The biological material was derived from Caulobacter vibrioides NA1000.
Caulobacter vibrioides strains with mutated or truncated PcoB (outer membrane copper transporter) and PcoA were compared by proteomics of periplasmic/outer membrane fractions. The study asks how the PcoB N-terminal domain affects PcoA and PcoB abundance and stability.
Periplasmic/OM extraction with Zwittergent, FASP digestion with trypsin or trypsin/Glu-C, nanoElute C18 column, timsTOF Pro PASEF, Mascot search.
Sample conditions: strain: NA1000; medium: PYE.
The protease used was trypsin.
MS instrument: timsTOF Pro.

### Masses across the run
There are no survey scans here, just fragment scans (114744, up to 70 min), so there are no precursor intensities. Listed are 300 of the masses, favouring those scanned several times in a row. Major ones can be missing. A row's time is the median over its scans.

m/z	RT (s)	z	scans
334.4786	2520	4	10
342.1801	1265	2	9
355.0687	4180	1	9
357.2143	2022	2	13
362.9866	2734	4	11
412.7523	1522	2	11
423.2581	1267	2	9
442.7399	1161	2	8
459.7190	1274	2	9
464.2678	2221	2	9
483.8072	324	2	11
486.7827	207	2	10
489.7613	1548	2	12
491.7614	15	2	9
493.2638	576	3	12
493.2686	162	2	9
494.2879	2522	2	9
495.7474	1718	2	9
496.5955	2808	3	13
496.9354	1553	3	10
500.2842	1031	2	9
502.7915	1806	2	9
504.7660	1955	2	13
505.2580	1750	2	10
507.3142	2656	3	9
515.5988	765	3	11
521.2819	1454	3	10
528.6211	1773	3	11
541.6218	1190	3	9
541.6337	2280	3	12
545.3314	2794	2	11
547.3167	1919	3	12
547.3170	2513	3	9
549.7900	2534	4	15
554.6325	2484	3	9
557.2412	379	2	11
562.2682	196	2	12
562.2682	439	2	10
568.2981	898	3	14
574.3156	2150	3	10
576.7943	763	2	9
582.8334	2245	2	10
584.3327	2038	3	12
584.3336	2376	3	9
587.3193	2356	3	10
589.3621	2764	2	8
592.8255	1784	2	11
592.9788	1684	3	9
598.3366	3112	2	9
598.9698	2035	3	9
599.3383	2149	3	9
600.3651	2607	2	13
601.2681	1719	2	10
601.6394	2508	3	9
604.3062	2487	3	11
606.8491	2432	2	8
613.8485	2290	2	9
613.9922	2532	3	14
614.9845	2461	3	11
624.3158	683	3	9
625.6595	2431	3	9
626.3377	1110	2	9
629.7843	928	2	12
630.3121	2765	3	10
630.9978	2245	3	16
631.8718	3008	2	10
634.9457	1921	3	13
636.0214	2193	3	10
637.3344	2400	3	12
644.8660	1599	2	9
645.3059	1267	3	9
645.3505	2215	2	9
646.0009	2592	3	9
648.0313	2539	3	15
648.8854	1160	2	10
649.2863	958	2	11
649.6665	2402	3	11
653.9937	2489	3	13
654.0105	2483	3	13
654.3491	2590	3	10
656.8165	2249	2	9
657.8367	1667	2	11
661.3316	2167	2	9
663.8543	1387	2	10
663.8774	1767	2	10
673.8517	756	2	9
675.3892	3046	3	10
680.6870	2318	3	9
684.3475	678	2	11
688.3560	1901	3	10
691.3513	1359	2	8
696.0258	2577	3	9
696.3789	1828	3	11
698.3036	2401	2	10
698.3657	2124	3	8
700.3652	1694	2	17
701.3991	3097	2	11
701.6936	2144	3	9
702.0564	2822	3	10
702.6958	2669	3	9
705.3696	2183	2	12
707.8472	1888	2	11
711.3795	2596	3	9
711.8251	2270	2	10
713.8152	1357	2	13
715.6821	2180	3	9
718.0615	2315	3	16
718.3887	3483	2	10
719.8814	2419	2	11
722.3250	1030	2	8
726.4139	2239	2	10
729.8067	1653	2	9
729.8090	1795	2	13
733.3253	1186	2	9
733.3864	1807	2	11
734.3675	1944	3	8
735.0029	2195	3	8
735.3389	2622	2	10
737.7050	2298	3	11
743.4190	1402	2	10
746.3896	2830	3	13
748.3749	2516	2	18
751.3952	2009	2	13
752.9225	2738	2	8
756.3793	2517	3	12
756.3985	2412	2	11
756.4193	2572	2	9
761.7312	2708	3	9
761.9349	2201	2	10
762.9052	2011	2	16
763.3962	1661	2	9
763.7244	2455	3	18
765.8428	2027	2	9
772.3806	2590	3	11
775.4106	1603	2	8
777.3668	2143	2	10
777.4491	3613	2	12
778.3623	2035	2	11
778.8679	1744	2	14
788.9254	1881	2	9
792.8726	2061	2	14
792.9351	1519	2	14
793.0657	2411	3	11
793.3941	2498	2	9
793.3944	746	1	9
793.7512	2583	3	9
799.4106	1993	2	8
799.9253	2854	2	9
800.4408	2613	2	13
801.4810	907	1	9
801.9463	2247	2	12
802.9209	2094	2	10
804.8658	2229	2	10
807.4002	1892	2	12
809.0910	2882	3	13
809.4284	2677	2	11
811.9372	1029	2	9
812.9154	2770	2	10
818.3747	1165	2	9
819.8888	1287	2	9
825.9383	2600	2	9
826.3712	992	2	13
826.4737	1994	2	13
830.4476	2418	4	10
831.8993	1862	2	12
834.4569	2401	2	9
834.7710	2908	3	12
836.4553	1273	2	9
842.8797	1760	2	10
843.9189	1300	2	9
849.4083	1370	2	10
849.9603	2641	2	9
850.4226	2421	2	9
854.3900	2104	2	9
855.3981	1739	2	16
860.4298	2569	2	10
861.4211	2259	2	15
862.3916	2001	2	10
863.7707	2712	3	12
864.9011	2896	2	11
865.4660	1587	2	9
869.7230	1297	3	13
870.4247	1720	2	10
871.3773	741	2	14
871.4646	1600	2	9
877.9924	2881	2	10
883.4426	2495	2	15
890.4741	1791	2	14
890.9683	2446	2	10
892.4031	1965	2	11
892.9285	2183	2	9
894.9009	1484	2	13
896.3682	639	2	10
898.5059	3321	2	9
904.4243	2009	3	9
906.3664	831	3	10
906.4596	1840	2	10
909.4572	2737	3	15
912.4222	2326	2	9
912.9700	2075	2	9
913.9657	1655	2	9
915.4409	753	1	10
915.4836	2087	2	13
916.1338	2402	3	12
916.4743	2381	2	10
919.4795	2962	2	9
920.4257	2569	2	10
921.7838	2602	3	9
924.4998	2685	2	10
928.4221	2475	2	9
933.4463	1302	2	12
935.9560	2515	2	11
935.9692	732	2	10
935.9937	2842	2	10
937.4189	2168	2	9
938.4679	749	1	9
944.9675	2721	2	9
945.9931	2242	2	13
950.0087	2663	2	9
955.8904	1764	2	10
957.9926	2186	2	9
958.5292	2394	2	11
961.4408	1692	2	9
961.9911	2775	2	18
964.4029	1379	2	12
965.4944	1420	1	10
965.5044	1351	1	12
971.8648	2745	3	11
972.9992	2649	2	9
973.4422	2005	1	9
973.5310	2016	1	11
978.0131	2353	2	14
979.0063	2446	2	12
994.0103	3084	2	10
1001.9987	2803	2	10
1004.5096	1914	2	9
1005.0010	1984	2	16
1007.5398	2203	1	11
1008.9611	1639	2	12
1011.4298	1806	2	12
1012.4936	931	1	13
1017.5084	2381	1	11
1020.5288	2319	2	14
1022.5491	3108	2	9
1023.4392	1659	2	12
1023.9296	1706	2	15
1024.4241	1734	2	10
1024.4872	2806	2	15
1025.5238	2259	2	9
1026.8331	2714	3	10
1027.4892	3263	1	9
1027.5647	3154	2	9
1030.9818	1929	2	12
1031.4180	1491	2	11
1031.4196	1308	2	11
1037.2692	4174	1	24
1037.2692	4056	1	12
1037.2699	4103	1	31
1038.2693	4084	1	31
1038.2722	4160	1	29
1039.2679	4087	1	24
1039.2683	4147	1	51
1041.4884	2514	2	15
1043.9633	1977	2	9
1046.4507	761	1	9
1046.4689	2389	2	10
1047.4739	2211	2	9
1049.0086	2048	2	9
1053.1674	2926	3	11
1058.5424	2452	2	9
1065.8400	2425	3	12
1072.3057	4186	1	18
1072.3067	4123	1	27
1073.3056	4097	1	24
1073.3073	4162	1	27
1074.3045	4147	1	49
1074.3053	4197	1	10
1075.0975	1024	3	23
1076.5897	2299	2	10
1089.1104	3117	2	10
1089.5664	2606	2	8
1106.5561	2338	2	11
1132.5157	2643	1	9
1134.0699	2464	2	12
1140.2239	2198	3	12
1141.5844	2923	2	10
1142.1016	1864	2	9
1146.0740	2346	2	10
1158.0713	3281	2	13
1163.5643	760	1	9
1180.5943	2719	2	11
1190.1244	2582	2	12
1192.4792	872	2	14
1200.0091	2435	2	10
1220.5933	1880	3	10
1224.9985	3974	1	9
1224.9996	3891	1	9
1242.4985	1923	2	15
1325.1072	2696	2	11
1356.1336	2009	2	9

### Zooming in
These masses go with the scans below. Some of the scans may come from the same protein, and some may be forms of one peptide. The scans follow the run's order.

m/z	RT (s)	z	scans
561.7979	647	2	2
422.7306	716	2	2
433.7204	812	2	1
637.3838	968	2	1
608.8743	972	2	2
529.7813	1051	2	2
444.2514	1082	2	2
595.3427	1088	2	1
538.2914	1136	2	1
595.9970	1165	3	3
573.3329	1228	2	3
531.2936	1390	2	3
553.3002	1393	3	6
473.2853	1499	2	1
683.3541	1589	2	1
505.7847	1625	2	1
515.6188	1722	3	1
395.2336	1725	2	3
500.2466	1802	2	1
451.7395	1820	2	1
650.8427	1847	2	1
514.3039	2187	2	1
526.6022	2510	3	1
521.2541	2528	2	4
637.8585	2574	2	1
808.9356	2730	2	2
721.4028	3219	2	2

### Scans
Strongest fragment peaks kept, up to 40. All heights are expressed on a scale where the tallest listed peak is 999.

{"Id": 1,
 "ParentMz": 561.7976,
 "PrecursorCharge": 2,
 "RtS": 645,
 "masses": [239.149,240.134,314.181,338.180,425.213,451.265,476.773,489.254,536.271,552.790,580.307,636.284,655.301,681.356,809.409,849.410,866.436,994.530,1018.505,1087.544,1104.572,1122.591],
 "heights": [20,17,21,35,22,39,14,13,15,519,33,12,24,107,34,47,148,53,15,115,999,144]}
Matched peaks: 239.149 b2-18; 240.134 b2-17; 314.181 b3; 338.180 y2; 425.213 b4-17; 451.265 y3; 489.254 y8-17^2; 552.790 p-18^2; 580.307 y4; 655.301 b6-17; 681.356 y5; 809.409 y6; 849.410 y7-17; 866.436 y7; 994.530 y8; 1122.591 p
Candidate sequences:
#1 QKGQTEIYR 99%
From: Nitrogen regulatory protein P-II (glnK, A0A0H3C7U8)

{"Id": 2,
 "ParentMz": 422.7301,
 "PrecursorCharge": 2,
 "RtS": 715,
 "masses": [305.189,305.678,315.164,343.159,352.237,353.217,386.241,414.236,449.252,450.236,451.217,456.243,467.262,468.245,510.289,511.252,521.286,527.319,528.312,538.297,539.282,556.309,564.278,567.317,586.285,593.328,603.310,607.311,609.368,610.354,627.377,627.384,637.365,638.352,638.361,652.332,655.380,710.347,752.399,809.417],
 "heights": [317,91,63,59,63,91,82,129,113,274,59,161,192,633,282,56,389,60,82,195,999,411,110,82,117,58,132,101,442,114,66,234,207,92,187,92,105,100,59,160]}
Matched peaks: 315.164 internal KDA; 343.159 y4-17; 352.237 b3-18; 353.217 b3-17; 414.236 internal KDAV; 467.262 b4-18; 468.245 b4-17; 528.312 a5; 538.297 b5-18; 539.282 b5-17; 556.309 b5; 586.285 y6-17; 603.310 y6; 627.384 a6; 637.365 b6-18; 638.352 b6-17; 655.380 b6; 752.399 b7-17
Candidate sequences:
#1 QLKDAVNG 90%
From: DNA-binding protein HU (CCNA_02416, A0A0H3CAE3)

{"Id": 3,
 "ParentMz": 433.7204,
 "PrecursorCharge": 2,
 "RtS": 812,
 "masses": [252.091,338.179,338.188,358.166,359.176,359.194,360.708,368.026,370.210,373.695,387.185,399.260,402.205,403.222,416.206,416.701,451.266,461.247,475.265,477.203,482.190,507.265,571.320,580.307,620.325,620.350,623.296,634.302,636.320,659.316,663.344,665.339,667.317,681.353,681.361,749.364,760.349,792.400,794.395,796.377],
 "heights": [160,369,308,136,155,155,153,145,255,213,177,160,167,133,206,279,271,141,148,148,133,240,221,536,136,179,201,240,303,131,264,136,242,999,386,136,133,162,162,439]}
Compared with scan 1, this peptide measures about 256.15 Da lighter. The peaks in common include scan 1's y2, y3, y4 and y5.
Matched peaks: 338.179 y2; 451.266 y3; 580.307 y4; 663.344 y5-18; 681.353 y5; 792.400 y6-17
Candidate sequences:
#1 GQTEIYR 80%
#2 another sequence or form 20%
From: Nitrogen regulatory protein P-II (glnK, A0A0H3C7U8), if the peptide is right

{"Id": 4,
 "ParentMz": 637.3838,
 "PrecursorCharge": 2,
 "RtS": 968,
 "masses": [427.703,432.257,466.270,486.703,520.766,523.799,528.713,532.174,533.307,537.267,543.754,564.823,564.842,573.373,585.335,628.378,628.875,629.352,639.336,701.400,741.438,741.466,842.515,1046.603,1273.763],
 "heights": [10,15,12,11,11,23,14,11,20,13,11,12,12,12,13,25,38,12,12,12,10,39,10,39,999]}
Matched peaks: 432.257 b4; 523.799 y9^2; 533.307 b5; 564.823 y10-17^2; 573.373 y4; 628.378 p-18^2; 628.875 p-17^2; 701.400 b7; 741.466 y6; 842.515 y7; 1046.603 y9; 1273.763 p
Candidate sequences:
#1 KVGFTPAK(cam)QLK 35%
#2 another sequence or form 65%
From: DNA-binding protein HU (CCNA_02416, A0A0H3CAE3), if the peptide is right

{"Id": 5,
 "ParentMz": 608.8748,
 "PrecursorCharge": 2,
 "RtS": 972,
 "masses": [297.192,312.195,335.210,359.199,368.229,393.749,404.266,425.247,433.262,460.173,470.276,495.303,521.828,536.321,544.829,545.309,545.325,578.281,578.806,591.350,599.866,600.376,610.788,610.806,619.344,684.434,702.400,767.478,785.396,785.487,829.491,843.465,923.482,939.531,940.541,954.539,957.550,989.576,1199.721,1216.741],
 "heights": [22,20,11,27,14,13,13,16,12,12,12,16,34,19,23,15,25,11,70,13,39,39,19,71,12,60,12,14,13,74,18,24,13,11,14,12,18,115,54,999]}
Matched peaks: 297.192 internal PAK; 425.247 internal PAKQ; 470.276 b9-18^2; 544.829 y10^2; 545.325 y10^2+i; 599.866 p-18^2; 684.434 y6; 767.478 y7-18; 785.487 y7; 829.491 b8; 939.531 b9-18; 957.550 b9; 989.576 y9; 1216.741 p
Candidate sequences:
#1 KVGFTPAKQLK 99%
From: DNA-binding protein HU (CCNA_02416, A0A0H3CAE3)

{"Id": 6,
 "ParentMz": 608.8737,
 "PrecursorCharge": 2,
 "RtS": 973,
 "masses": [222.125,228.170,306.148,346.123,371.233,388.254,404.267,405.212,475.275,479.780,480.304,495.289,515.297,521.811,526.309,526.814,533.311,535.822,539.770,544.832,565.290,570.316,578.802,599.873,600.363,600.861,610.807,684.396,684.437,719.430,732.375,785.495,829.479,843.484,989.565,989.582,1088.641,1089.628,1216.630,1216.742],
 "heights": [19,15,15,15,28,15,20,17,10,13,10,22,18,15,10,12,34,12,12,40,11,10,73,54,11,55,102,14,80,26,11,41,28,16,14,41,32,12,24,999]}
Same precursor as scan 5 and at about the same time. Shared peaks include scan 5's b8, y6, y7, y9 and y10^2.
Matched peaks: 228.170 b2; 371.233 y3-17; 388.254 y3; 405.212 internal VGFT; 495.289 y9^2; 515.297 b5-18; 526.814 b10-18^2; 533.311 b5; 535.822 b10^2; 544.832 y10^2; 599.873 p-18^2; 600.363 p-17^2; 684.437 y6; 785.495 y7; 829.479 b8; 989.582 y9; 1088.641 y10; 1216.742 p
Candidate sequences:
#1 KVGFTPAKQLK 99%
From: DNA-binding protein HU (CCNA_02416, A0A0H3CAE3)

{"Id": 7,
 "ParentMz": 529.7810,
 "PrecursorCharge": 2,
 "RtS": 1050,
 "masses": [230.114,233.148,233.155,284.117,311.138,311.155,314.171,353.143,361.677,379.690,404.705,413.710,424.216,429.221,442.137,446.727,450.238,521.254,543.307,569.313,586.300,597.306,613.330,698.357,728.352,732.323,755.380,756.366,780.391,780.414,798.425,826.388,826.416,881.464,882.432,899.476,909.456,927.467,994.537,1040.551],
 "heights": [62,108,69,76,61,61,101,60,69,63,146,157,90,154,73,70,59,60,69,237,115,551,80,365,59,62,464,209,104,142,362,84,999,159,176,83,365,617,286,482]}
Matched peaks: 230.114 internal ATG; 233.148 y2; 404.705 b9-18^2; 413.710 b9^2; 429.221 b4; 569.313 a6; 597.306 b6; 698.357 b7; 755.380 b8; 798.425 a9; 826.416 b9; 909.456 b10-18; 927.467 b10
Candidate sequences:
#1 TGRNPATGATI 99%
From: DNA-binding protein HU (CCNA_02416, A0A0H3CAE3)

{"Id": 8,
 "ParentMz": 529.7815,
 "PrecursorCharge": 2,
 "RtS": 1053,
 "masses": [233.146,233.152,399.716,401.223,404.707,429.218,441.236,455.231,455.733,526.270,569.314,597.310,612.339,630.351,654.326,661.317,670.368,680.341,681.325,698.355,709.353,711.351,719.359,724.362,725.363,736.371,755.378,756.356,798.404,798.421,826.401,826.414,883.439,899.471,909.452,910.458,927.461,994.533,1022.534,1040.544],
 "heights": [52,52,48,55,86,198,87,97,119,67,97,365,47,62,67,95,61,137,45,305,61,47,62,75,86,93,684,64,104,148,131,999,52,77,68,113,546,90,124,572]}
The same precursor as scan 7 and at about the same time. Recurring here: that scan's b4, b6, b7, b8, b9, b10 and y2.
Matched peaks: 233.152 y2; 401.223 a4; 404.707 b9-18^2; 429.218 b4; 455.231 b10-18^2; 526.270 b5; 569.314 a6; 597.310 b6; 612.339 y7-18; 630.351 y7; 680.341 b7-18; 681.325 b7-17; 698.355 b7; 755.378 b8; 798.421 a9; 826.414 b9; 899.471 a10; 909.452 b10-18; 927.461 b10
Candidate sequences:
#1 TGRNPATGATI 99%
From: DNA-binding protein HU (CCNA_02416, A0A0H3CAE3)

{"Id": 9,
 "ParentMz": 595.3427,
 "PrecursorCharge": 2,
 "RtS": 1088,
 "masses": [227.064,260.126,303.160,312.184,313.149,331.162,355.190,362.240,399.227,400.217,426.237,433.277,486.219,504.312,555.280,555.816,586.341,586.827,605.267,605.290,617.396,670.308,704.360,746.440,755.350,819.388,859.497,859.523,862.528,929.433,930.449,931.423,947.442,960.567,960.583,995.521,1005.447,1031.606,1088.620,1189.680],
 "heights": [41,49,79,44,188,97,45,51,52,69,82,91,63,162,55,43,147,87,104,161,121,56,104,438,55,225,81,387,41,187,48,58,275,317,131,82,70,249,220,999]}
Matched peaks: 313.149 b4-18; 331.162 b4; 362.240 y3; 426.237 b5-18; 433.277 y4; 504.312 y5; 555.280 b6-18; 586.341 p-18^2; 586.827 p-17^2; 617.396 y6; 746.440 y7; 859.523 y8; 960.567 y9; 1031.606 y10; 1088.620 y11; 1189.680 p
Candidate sequences:
#1 TGATIEIAASKK 99%
From: DNA-binding protein HU (CCNA_02416, A0A0H3CAE3)

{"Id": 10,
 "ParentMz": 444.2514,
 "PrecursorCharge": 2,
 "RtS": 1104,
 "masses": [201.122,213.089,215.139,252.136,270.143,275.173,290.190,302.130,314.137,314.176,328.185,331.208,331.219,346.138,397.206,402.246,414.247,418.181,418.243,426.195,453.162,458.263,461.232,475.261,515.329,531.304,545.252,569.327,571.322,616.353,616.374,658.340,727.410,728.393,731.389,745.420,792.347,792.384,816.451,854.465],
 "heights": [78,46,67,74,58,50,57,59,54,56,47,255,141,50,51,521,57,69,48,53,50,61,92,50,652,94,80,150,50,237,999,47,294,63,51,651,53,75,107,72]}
Matched peaks: 215.139 internal TL; 314.176 y3-17; 331.208 y3; 402.246 y4; 515.329 y5; 616.374 y6; 727.410 y7-18; 728.393 y7-17; 745.420 y7; 816.451 y8
Candidate sequences:
#1 AAETLAGVR 99%
From: Cell division protein FtsX (ftsX, A0A0H3C8Q6)

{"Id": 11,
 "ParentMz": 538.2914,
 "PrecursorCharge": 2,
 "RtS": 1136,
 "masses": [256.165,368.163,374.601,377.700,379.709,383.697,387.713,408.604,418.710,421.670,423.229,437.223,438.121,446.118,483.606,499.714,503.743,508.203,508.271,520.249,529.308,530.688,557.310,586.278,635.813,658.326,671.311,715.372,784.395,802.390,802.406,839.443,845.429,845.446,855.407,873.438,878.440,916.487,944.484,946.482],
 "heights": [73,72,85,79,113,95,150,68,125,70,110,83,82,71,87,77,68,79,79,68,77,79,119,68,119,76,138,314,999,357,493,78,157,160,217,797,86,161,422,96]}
Matched peaks: 256.165 y3-18; 437.223 b9^2; 529.308 a5; 557.310 b5; 715.372 b7; 784.395 b8-18; 802.406 b8; 845.446 a9; 873.438 b9; 916.487 a10; 944.484 b10
Candidate sequences:
#1 IRTGETGSAAL 98%
From: Nitrogen regulatory protein P-II (glnK, A0A0H3C7U8)

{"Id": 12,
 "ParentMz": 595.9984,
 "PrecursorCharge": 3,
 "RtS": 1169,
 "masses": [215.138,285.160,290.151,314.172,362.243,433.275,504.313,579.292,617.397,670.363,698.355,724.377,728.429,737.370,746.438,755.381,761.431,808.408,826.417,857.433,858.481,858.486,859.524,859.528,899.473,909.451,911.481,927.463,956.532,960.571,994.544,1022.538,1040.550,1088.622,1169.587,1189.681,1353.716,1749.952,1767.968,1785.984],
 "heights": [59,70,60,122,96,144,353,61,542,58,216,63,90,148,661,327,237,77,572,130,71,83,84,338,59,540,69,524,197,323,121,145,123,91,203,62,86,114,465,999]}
Compared with scan 9, this peptide measures about 596.30 Da heavier. Recurring here: scan 9's y3, y4, y5, y6, y7, y8, y9 and y11. Moved by the same mass: that scan's b4 to 927.463 (b10 here).
Matched peaks: 215.138 internal TI; 290.151 b6-18^2; 314.172 internal EIA; 362.243 y3; 433.275 y4; 504.313 y5; 579.292 b6-18; 617.397 y6; 670.363 a7; 698.355 b7; 728.429 y7-18; 737.370 b8-18; 746.438 y7; 755.381 b8; 808.408 b9-18; 826.417 b9; 859.524 y8; 899.473 a10; 909.451 b10-18; 927.463 b10; 960.571 y9; 1022.538 b11-18; 1040.550 b11; 1088.622 y11; 1169.587 b12; 1189.681 y12; 1353.716 b14; 1785.984 p
Candidate sequences:
#1 TGRNPATGATIEIAASKK 99%
From: DNA-binding protein HU (CCNA_02416, A0A0H3CAE3)

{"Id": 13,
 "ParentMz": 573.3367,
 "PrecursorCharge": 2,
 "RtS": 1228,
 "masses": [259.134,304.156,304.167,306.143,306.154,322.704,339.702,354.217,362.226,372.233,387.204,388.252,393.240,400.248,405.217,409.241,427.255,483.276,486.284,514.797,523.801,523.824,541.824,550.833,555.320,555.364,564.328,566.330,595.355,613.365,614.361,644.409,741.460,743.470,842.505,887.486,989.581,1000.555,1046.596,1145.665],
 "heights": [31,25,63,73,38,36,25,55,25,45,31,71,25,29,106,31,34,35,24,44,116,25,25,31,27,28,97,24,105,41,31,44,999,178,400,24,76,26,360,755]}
Matched peaks: 304.167 b3; 306.143 internal GFT; 322.704 y5^2; 387.204 b4-18; 388.252 y3; 405.217 b4; 486.284 y8-18^2; 514.797 y9-18^2; 523.801 y9^2; 555.364 y4-18; 564.328 p-18^2; 595.355 internal PAK(cam)QL; 644.409 y5; 741.460 y6; 842.505 y7; 989.581 y8; 1046.596 y9; 1145.665 p
Candidate sequences:
#1 VGFTPAK(cam)QLK 75%
#2 another sequence or form 25%
From: DNA-binding protein HU (CCNA_02416, A0A0H3CAE3), if the peptide is right

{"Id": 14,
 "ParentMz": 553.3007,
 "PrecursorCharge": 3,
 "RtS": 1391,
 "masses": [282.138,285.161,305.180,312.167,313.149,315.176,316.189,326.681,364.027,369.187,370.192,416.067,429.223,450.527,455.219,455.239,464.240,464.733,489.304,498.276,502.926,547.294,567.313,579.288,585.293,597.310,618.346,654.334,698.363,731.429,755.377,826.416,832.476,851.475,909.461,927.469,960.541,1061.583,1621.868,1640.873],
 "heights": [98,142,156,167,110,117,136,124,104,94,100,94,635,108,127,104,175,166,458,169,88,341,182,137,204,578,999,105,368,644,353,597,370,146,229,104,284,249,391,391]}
Relative to scan 12, the neutral mass is about 128.09 Da lighter. The peaks in common include that scan's b7, b8, b9 and b10. Moved by the same mass: scan 12's y4 to 305.180 (y3 here), y6 to 489.304 (y5 here), y7 to 618.346 (y6 here), y8 to 731.429 (y7 here), y9 to 832.476 (y8 here).
Matched peaks: 305.180 y3; 315.176 b3; 369.187 b8-18^2; 429.223 b4; 455.239 b10-18^2; 464.240 b10^2; 489.304 y5; 547.294 p-18^3; 585.293 b12^2; 597.310 b6; 618.346 y6; 698.363 b7; 731.429 y7; 755.377 b8; 826.416 b9; 832.476 y8; 909.461 b10-18; 927.469 b10; 960.541 y10; 1061.583 y11
Candidate sequences:
#1 TGRNPATGATIEIAASK 99%
From: DNA-binding protein HU (CCNA_02416, A0A0H3CAE3)

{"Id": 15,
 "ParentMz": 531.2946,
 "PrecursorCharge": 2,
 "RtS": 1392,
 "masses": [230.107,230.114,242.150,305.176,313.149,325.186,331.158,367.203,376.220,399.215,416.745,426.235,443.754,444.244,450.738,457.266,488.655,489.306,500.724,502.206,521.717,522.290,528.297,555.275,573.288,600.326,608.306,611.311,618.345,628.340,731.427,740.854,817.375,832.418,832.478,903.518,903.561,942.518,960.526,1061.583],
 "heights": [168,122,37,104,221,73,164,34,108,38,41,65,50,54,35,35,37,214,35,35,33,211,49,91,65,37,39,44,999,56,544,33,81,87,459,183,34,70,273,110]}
Compared with scan 9, this peptide measures about 128.10 Da lighter. Recurring here: that scan's b4. Shifted by that mass: that scan's y4 to 305.176 (y3 here), y5 to 376.220 (y4 here), y6 to 489.306 (y5 here), y7 to 618.345 (y6 here), y8 to 731.427 (y7 here).
Matched peaks: 230.114 b3; 305.176 y3; 313.149 b4-18; 331.158 b4; 376.220 y4; 416.745 y8^2; 426.235 b5-18; 443.754 y9-17^2; 444.244 b5; 457.266 internal TIEI; 489.306 y5; 522.290 p-18^2; 555.275 b6-18; 573.288 b6; 600.326 y6-18; 618.345 y6; 731.427 y7; 832.478 y8; 903.518 y9; 942.518 y10-18; 960.526 y10; 1061.583 p
Candidate sequences:
#1 TGATIEIAASK 99%
From: DNA-binding protein HU (CCNA_02416, A0A0H3CAE3)

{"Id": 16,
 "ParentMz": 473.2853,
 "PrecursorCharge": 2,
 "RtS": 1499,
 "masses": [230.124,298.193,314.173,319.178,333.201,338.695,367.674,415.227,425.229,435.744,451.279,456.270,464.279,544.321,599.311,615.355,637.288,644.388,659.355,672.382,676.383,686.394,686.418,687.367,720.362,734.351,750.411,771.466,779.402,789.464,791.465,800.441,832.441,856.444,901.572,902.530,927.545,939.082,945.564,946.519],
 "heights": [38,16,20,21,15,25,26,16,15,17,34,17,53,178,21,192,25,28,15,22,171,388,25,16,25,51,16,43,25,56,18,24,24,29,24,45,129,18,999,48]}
Matched peaks: 338.695 y6^2; 415.227 y4-17; 464.279 p-18^2; 659.355 y6-17; 672.382 b6; 676.383 y6; 771.466 b7; 789.464 y7; 945.564 p
Candidate sequences:
#1 RLPFGTVR 80%
#2 another sequence or form 20%
From: PiuB-family transmembrane transporter (CCNA_03022, A0A0H3CDQ3), if the peptide is right

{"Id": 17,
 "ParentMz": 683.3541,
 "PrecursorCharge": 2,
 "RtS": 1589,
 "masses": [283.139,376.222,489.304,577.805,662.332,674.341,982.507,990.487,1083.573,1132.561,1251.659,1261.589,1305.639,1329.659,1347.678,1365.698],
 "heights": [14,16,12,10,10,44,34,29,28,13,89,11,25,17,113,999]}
Matched peaks: 283.139 b3; 376.222 y4; 489.304 y5; 577.805 y12^2; 674.341 p-18^2; 982.507 y10; 990.487 b10; 1083.573 y11; 1132.561 b12; 1251.659 y13; 1365.698 p
Candidate sequences:
#1 NPATGATIEIAASK, carrying a sodium ion in place of a proton (+21.982 Da) at an undetermined site 90%
From: DNA-binding protein HU (CCNA_02416, A0A0H3CAE3)

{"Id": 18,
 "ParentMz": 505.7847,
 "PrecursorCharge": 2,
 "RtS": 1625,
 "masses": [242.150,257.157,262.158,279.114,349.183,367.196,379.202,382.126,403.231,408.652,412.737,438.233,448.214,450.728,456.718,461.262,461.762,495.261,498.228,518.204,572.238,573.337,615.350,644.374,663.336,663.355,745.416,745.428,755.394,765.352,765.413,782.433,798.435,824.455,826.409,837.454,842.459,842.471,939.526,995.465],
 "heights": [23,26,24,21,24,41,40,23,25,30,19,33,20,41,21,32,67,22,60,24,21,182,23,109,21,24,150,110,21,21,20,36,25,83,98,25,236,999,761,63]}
Matched peaks: 242.150 internal AGI; 349.183 b4-18; 367.196 b4; 403.231 y3; 412.737 y8-18^2; 438.233 b5; 461.262 y9-18^2; 461.762 y9-17^2; 495.261 b6; 573.337 y5; 644.374 y6; 745.416 y7; 824.455 y8-18; 842.471 y8; 939.526 y9
Candidate sequences:
#1 APPTAGILDR 99%
From: Cell division protein FtsX (ftsX, A0A0H3C8Q6)

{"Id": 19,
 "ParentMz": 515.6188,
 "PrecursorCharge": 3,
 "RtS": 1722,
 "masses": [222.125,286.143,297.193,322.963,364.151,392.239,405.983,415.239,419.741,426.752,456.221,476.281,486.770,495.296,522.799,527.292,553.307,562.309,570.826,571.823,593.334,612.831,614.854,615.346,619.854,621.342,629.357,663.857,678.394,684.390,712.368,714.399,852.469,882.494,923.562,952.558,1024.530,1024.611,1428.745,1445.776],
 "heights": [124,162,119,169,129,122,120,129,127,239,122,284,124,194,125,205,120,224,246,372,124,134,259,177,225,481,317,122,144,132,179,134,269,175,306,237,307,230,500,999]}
Matched peaks: 297.193 internal PAK; 415.239 b8^2; 486.770 y9^2; 562.309 y11-17^2; 570.826 y11^2; 593.334 b11^2; 612.831 y12-17^2; 619.854 b12-18^2; 621.342 y12^2; 678.394 b13^2; 714.399 y14-18^2; 1428.745 y14-17; 1445.776 y14
Candidate sequences:
#1 VGFTPAKQLKDAVNG 99%
From: DNA-binding protein HU (CCNA_02416, A0A0H3CAE3)

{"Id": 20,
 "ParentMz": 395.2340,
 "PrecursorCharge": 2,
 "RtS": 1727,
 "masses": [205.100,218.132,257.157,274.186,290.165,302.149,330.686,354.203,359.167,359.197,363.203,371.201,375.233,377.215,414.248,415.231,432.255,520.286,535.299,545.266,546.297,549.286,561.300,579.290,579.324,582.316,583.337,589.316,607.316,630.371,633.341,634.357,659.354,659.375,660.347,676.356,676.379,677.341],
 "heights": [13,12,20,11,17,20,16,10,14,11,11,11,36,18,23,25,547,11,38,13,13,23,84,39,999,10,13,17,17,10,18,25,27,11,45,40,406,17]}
Matched peaks: 257.157 y2-17; 274.186 y2; 290.165 y5^2; 302.149 internal PFG; 375.233 y3; 414.248 y4-18; 415.231 b4; 432.255 y4; 579.324 y5; 659.354 y6-17; 676.379 y6
Candidate sequences:
#1 LPFGTVR 99%
From: PiuB-family transmembrane transporter (CCNA_03022, A0A0H3CDQ3)

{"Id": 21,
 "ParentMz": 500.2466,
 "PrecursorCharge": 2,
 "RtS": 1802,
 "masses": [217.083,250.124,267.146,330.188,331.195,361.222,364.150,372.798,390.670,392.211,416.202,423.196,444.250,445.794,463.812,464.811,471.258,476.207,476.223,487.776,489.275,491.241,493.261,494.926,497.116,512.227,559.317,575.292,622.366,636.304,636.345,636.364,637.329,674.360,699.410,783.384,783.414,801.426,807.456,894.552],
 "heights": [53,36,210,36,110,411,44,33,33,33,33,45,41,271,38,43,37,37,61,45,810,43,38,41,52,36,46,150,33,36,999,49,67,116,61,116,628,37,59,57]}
Matched peaks: 217.083 b2; 361.222 y3; 364.150 b3; 392.211 y6^2; 489.275 y4; 491.241 p-18^2; 636.345 y5; 783.414 y6
Candidate sequences:
#1 SEFFQVSR 98%
From: Cell division protein FtsX (ftsX, A0A0H3C8Q6)

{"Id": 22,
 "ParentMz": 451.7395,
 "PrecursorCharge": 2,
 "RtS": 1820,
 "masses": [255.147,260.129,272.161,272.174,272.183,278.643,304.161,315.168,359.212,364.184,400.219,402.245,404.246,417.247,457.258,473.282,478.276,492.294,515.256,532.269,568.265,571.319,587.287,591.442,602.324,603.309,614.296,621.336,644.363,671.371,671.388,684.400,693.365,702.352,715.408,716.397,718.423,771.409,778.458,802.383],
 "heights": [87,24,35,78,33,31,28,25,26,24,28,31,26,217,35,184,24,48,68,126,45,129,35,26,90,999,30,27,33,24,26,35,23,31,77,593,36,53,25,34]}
Matched peaks: 272.174 a2; 304.161 y2; 400.219 y3-17; 417.247 y3; 515.256 y4-17; 532.269 y4; 603.309 y5; 716.397 y6
Candidate sequences:
#1 WIADIER 99%
From: Cell division protein FtsX (ftsX, A0A0H3C8Q6)
Apparently also in the isolation window: ALIEALNR [z=2] - 402.245 y3; 473.282 y4; 602.324 y5; 715.408 y6

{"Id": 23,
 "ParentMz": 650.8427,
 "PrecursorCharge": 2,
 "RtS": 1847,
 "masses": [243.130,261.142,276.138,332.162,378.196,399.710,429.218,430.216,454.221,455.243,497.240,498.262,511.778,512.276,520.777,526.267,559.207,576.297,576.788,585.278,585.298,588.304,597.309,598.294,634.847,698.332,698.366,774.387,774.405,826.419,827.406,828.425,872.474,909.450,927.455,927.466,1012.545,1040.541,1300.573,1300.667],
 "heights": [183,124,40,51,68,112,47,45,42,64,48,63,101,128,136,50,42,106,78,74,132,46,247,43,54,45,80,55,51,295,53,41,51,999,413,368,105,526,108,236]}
Against scan 8, the neutral mass is about 242.12 Da heavier. Recurring here: that scan's b4, b5, b6, b7, b9 and b10. Shifted by that mass: that scan's y7 to 872.474 (y9 here).
Matched peaks: 243.130 y2-18; 261.142 y2; 378.196 b8^2; 429.218 b4; 511.778 b11-18^2; 512.276 b11-18^2+i; 520.777 b11^2; 526.267 b5; 576.297 b12-18^2; 576.788 b12-17^2; 585.298 b12^2; 597.309 b6; 698.366 b7; 826.419 b9; 872.474 y9; 909.450 b10-18; 927.466 b10; 1012.545 a11; 1040.541 b11
Candidate sequences:
#1 TGRNPATGATIEI 99%
From: DNA-binding protein HU (CCNA_02416, A0A0H3CAE3)

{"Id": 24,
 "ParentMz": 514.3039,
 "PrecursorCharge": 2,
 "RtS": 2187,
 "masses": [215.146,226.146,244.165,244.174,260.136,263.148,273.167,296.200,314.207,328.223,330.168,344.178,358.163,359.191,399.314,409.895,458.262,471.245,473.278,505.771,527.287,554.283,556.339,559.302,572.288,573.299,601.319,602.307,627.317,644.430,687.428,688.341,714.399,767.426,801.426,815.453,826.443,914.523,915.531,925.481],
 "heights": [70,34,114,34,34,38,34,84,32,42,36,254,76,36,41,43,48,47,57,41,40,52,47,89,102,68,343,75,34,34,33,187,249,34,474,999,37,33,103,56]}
Matched peaks: 244.165 y2; 296.200 b3-18; 314.207 b3; 344.178 internal TLE; 358.163 internal ELD; 359.191 y3; 471.245 internal LELD; 556.339 b5; 601.319 y5; 714.399 y6; 815.453 y7; 914.523 y8
Candidate sequences:
#1 LVTLELDPK 99%
From: Cell division protein FtsX (ftsX, A0A0H3C8Q6)

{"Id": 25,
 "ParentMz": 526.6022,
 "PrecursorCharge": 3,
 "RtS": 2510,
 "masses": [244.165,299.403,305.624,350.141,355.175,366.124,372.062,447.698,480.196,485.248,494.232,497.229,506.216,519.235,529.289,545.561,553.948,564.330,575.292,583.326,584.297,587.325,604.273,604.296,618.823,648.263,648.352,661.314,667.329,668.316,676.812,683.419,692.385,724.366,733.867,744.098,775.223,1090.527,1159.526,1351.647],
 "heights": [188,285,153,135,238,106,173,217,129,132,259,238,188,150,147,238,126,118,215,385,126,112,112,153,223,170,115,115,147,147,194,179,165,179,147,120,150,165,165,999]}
Matched peaks: no assignments
Candidate sequences: unassigned

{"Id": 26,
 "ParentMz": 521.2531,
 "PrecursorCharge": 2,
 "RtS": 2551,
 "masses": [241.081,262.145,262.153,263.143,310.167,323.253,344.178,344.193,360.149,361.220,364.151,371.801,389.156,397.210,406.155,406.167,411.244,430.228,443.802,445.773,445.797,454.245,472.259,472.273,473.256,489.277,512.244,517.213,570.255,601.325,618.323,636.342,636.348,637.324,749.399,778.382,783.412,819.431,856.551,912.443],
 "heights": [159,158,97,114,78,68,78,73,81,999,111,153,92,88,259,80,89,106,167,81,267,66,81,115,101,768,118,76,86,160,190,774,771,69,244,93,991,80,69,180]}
Relative to scan 21, this peptide measures about 42.01 Da heavier. Recurring here: that scan's y3, y4, y5 and y6. Shifted by that mass: that scan's b3 to 406.155.
Matched peaks: 241.081 b2-18; 262.153 y2; 310.167 y5-17^2; 344.193 y3-17; 361.220 y3; 406.155 b3; 472.259 y4-17; 489.277 y4; 512.244 p-18^2; 636.348 y5; 783.412 y6; 912.443 y7
Candidate sequences:
#1 (ac)-SEFFQVSR 99%
From: Cell division protein FtsX (ftsX, A0A0H3C8Q6)

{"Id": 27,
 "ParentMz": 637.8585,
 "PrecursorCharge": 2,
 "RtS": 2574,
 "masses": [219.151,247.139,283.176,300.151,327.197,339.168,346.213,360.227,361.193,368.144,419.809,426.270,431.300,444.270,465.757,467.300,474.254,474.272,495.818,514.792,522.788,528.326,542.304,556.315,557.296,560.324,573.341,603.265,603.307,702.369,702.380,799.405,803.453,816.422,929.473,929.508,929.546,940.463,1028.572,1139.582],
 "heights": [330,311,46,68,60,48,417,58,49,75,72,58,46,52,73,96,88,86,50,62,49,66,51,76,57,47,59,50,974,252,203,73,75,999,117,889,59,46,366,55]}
Matched peaks: 219.151 a2; 346.213 b3; 360.227 internal FVL; 426.270 internal VLNV; 474.272 y4; 514.792 y9^2; 556.315 b5-17; 573.341 b5; 603.307 y5; 702.380 y6; 816.422 y7; 929.508 y8; 1028.572 y9
Candidate sequences:
#1 VFVLNVEEAVR 99%
From: Nitrogen regulatory protein P-II (glnK, A0A0H3C7U8)

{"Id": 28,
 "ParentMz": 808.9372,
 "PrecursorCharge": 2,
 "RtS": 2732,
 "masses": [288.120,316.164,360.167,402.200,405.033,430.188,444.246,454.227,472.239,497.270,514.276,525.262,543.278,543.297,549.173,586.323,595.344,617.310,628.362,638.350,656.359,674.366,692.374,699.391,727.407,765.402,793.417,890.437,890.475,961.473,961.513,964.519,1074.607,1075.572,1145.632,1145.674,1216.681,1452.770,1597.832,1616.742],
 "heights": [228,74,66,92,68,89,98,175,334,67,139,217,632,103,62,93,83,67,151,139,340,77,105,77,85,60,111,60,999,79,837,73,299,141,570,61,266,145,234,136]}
Matched peaks: 288.120 b3; 444.246 a5; 454.227 b5-18; 472.239 b5; 525.262 b6-18; 543.278 b6; 628.362 a7; 638.350 b7-18; 656.359 b7; 692.374 y5; 727.407 b8; 793.417 y6; 890.475 y7; 961.513 y8; 1074.607 y9; 1145.632 y10; 1216.681 y11; 1452.770 b14-18
Candidate sequences:
#1 TGELAAIAPTPWYVK 99%
From: PiuB-family transmembrane transporter (CCNA_03022, A0A0H3CDQ3)

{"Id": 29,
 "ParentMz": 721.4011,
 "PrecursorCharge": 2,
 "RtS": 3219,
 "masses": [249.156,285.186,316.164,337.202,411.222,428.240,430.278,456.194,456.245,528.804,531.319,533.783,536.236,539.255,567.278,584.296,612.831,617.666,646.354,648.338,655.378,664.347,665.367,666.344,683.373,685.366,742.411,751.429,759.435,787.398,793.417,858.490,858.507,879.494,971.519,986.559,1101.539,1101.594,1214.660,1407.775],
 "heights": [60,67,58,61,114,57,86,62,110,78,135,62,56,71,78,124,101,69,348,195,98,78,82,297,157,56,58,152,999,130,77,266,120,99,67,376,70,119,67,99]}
Matched peaks: 430.278 y4; 456.245 b4; 531.319 y5; 567.278 b5-17; 584.296 b5; 646.354 y6; 655.378 a6; 665.367 b6-18; 666.344 b6-17; 683.373 b6; 742.411 y7-17; 759.435 y7; 858.507 y8; 986.559 y9; 1101.594 y10; 1214.660 y11
Candidate sequences:
#1 LNLDQVLDTALAR 99%
From: PiuB-family transmembrane transporter (CCNA_03022, A0A0H3CDQ3)

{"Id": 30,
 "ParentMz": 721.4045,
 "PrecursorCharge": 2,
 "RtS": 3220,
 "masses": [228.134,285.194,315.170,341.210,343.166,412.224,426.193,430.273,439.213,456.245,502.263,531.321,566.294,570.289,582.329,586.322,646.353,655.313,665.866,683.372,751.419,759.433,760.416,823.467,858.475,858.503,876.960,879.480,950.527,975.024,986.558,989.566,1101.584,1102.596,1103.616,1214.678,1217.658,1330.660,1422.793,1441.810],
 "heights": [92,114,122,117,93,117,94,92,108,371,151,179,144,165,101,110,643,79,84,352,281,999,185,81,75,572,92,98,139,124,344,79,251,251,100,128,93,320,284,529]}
Same precursor as scan 29 and at about the same time. Shared peaks include that scan's y4, y5, y6, y7, y8, y9, y10 and y11.
Matched peaks: 228.134 b2; 315.170 y6-17^2; 430.273 y4; 439.213 b4-17; 456.245 b4; 531.321 y5; 566.294 b5-18; 646.353 y6; 683.372 b6; 759.433 y7; 858.503 y8; 986.558 y9; 1101.584 y10; 1102.596 y10+i; 1214.678 y11
Candidate sequences:
#1 LNLDQVLDTALAR 99%
From: PiuB-family transmembrane transporter (CCNA_03022, A0A0H3CDQ3)

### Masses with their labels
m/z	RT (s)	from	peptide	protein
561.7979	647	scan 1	QKGQTEIYR	glnK
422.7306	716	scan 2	QLKDAVNG	DNA-binding protein HU (A0A0H3CAE3)
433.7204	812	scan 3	GQTEIYR (uncertain)	glnK, if the peptide is right
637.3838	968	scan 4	KVGFTPAK(cam)QLK (only a guess)	DNA-binding protein HU (A0A0H3CAE3), if the peptide is right
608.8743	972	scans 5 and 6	KVGFTPAKQLK	DNA-binding protein HU (A0A0H3CAE3)
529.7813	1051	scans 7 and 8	TGRNPATGATI	DNA-binding protein HU (A0A0H3CAE3)
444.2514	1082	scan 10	AAETLAGVR	ftsX
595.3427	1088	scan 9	TGATIEIAASKK	DNA-binding protein HU (A0A0H3CAE3)
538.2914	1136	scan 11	IRTGETGSAAL	glnK
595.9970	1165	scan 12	TGRNPATGATIEIAASKK	DNA-binding protein HU (A0A0H3CAE3)
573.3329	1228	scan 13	VGFTPAK(cam)QLK (uncertain)	DNA-binding protein HU (A0A0H3CAE3), if the peptide is right
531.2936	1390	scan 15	TGATIEIAASK	DNA-binding protein HU (A0A0H3CAE3)
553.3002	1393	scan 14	TGRNPATGATIEIAASK	DNA-binding protein HU (A0A0H3CAE3)
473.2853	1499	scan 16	RLPFGTVR (uncertain)	PiuB-family transmembrane transporter (A0A0H3CDQ3), if the peptide is right
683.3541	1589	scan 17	NPATGATIEIAASK with a sodium ion in place of a proton (+21.982 Da); the site is not settled	DNA-binding protein HU (A0A0H3CAE3)
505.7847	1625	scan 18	APPTAGILDR	ftsX
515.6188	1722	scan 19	VGFTPAKQLKDAVNG	DNA-binding protein HU (A0A0H3CAE3)
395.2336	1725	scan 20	LPFGTVR	PiuB-family transmembrane transporter (A0A0H3CDQ3)
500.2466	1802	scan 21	SEFFQVSR	ftsX
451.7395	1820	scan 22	WIADIER	ftsX
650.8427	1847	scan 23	TGRNPATGATIEI	DNA-binding protein HU (A0A0H3CAE3)
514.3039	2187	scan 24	LVTLELDPK	ftsX
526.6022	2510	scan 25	unlabelled	-
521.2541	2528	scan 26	(ac)-SEFFQVSR	ftsX
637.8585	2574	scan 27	VFVLNVEEAVR	glnK
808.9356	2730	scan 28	TGELAAIAPTPWYVK	PiuB-family transmembrane transporter (A0A0H3CDQ3)
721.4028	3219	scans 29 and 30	LNLDQVLDTALAR	PiuB-family transmembrane transporter (A0A0H3CDQ3)

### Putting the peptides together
- Scans 1, 11 and 27: 3 peptides of Nitrogen regulatory protein P-II (glnK, A0A0H3C7U8). These scans cover residues 39-47 and 91-112 of its 112 residues. Scan 3 may belong here too.
- Scans 2, 5, 6, 7, 8, 9, 12, 14, 15, 17, 19 and 23: 10 peptides of DNA-binding protein HU (CCNA_02416, A0A0H3CAE3). These scans cover residues 60-92 of its 92 residues. Scans 4 and 13 may belong here too.
- Scans 10, 18, 21, 22, 24 and 26: 5 peptides of Cell division protein FtsX (ftsX, A0A0H3C8Q6). These scans cover residues 2-9, 81-89, 124-142 and 159-165 of its 297 residues.
- Scans 20, 28, 29 and 30: 3 peptides of PiuB-family transmembrane transporter (CCNA_03022, A0A0H3CDQ3). These scans cover residues 91-103, 202-208 and 332-346 of its 394 residues. Scan 16 may belong here too.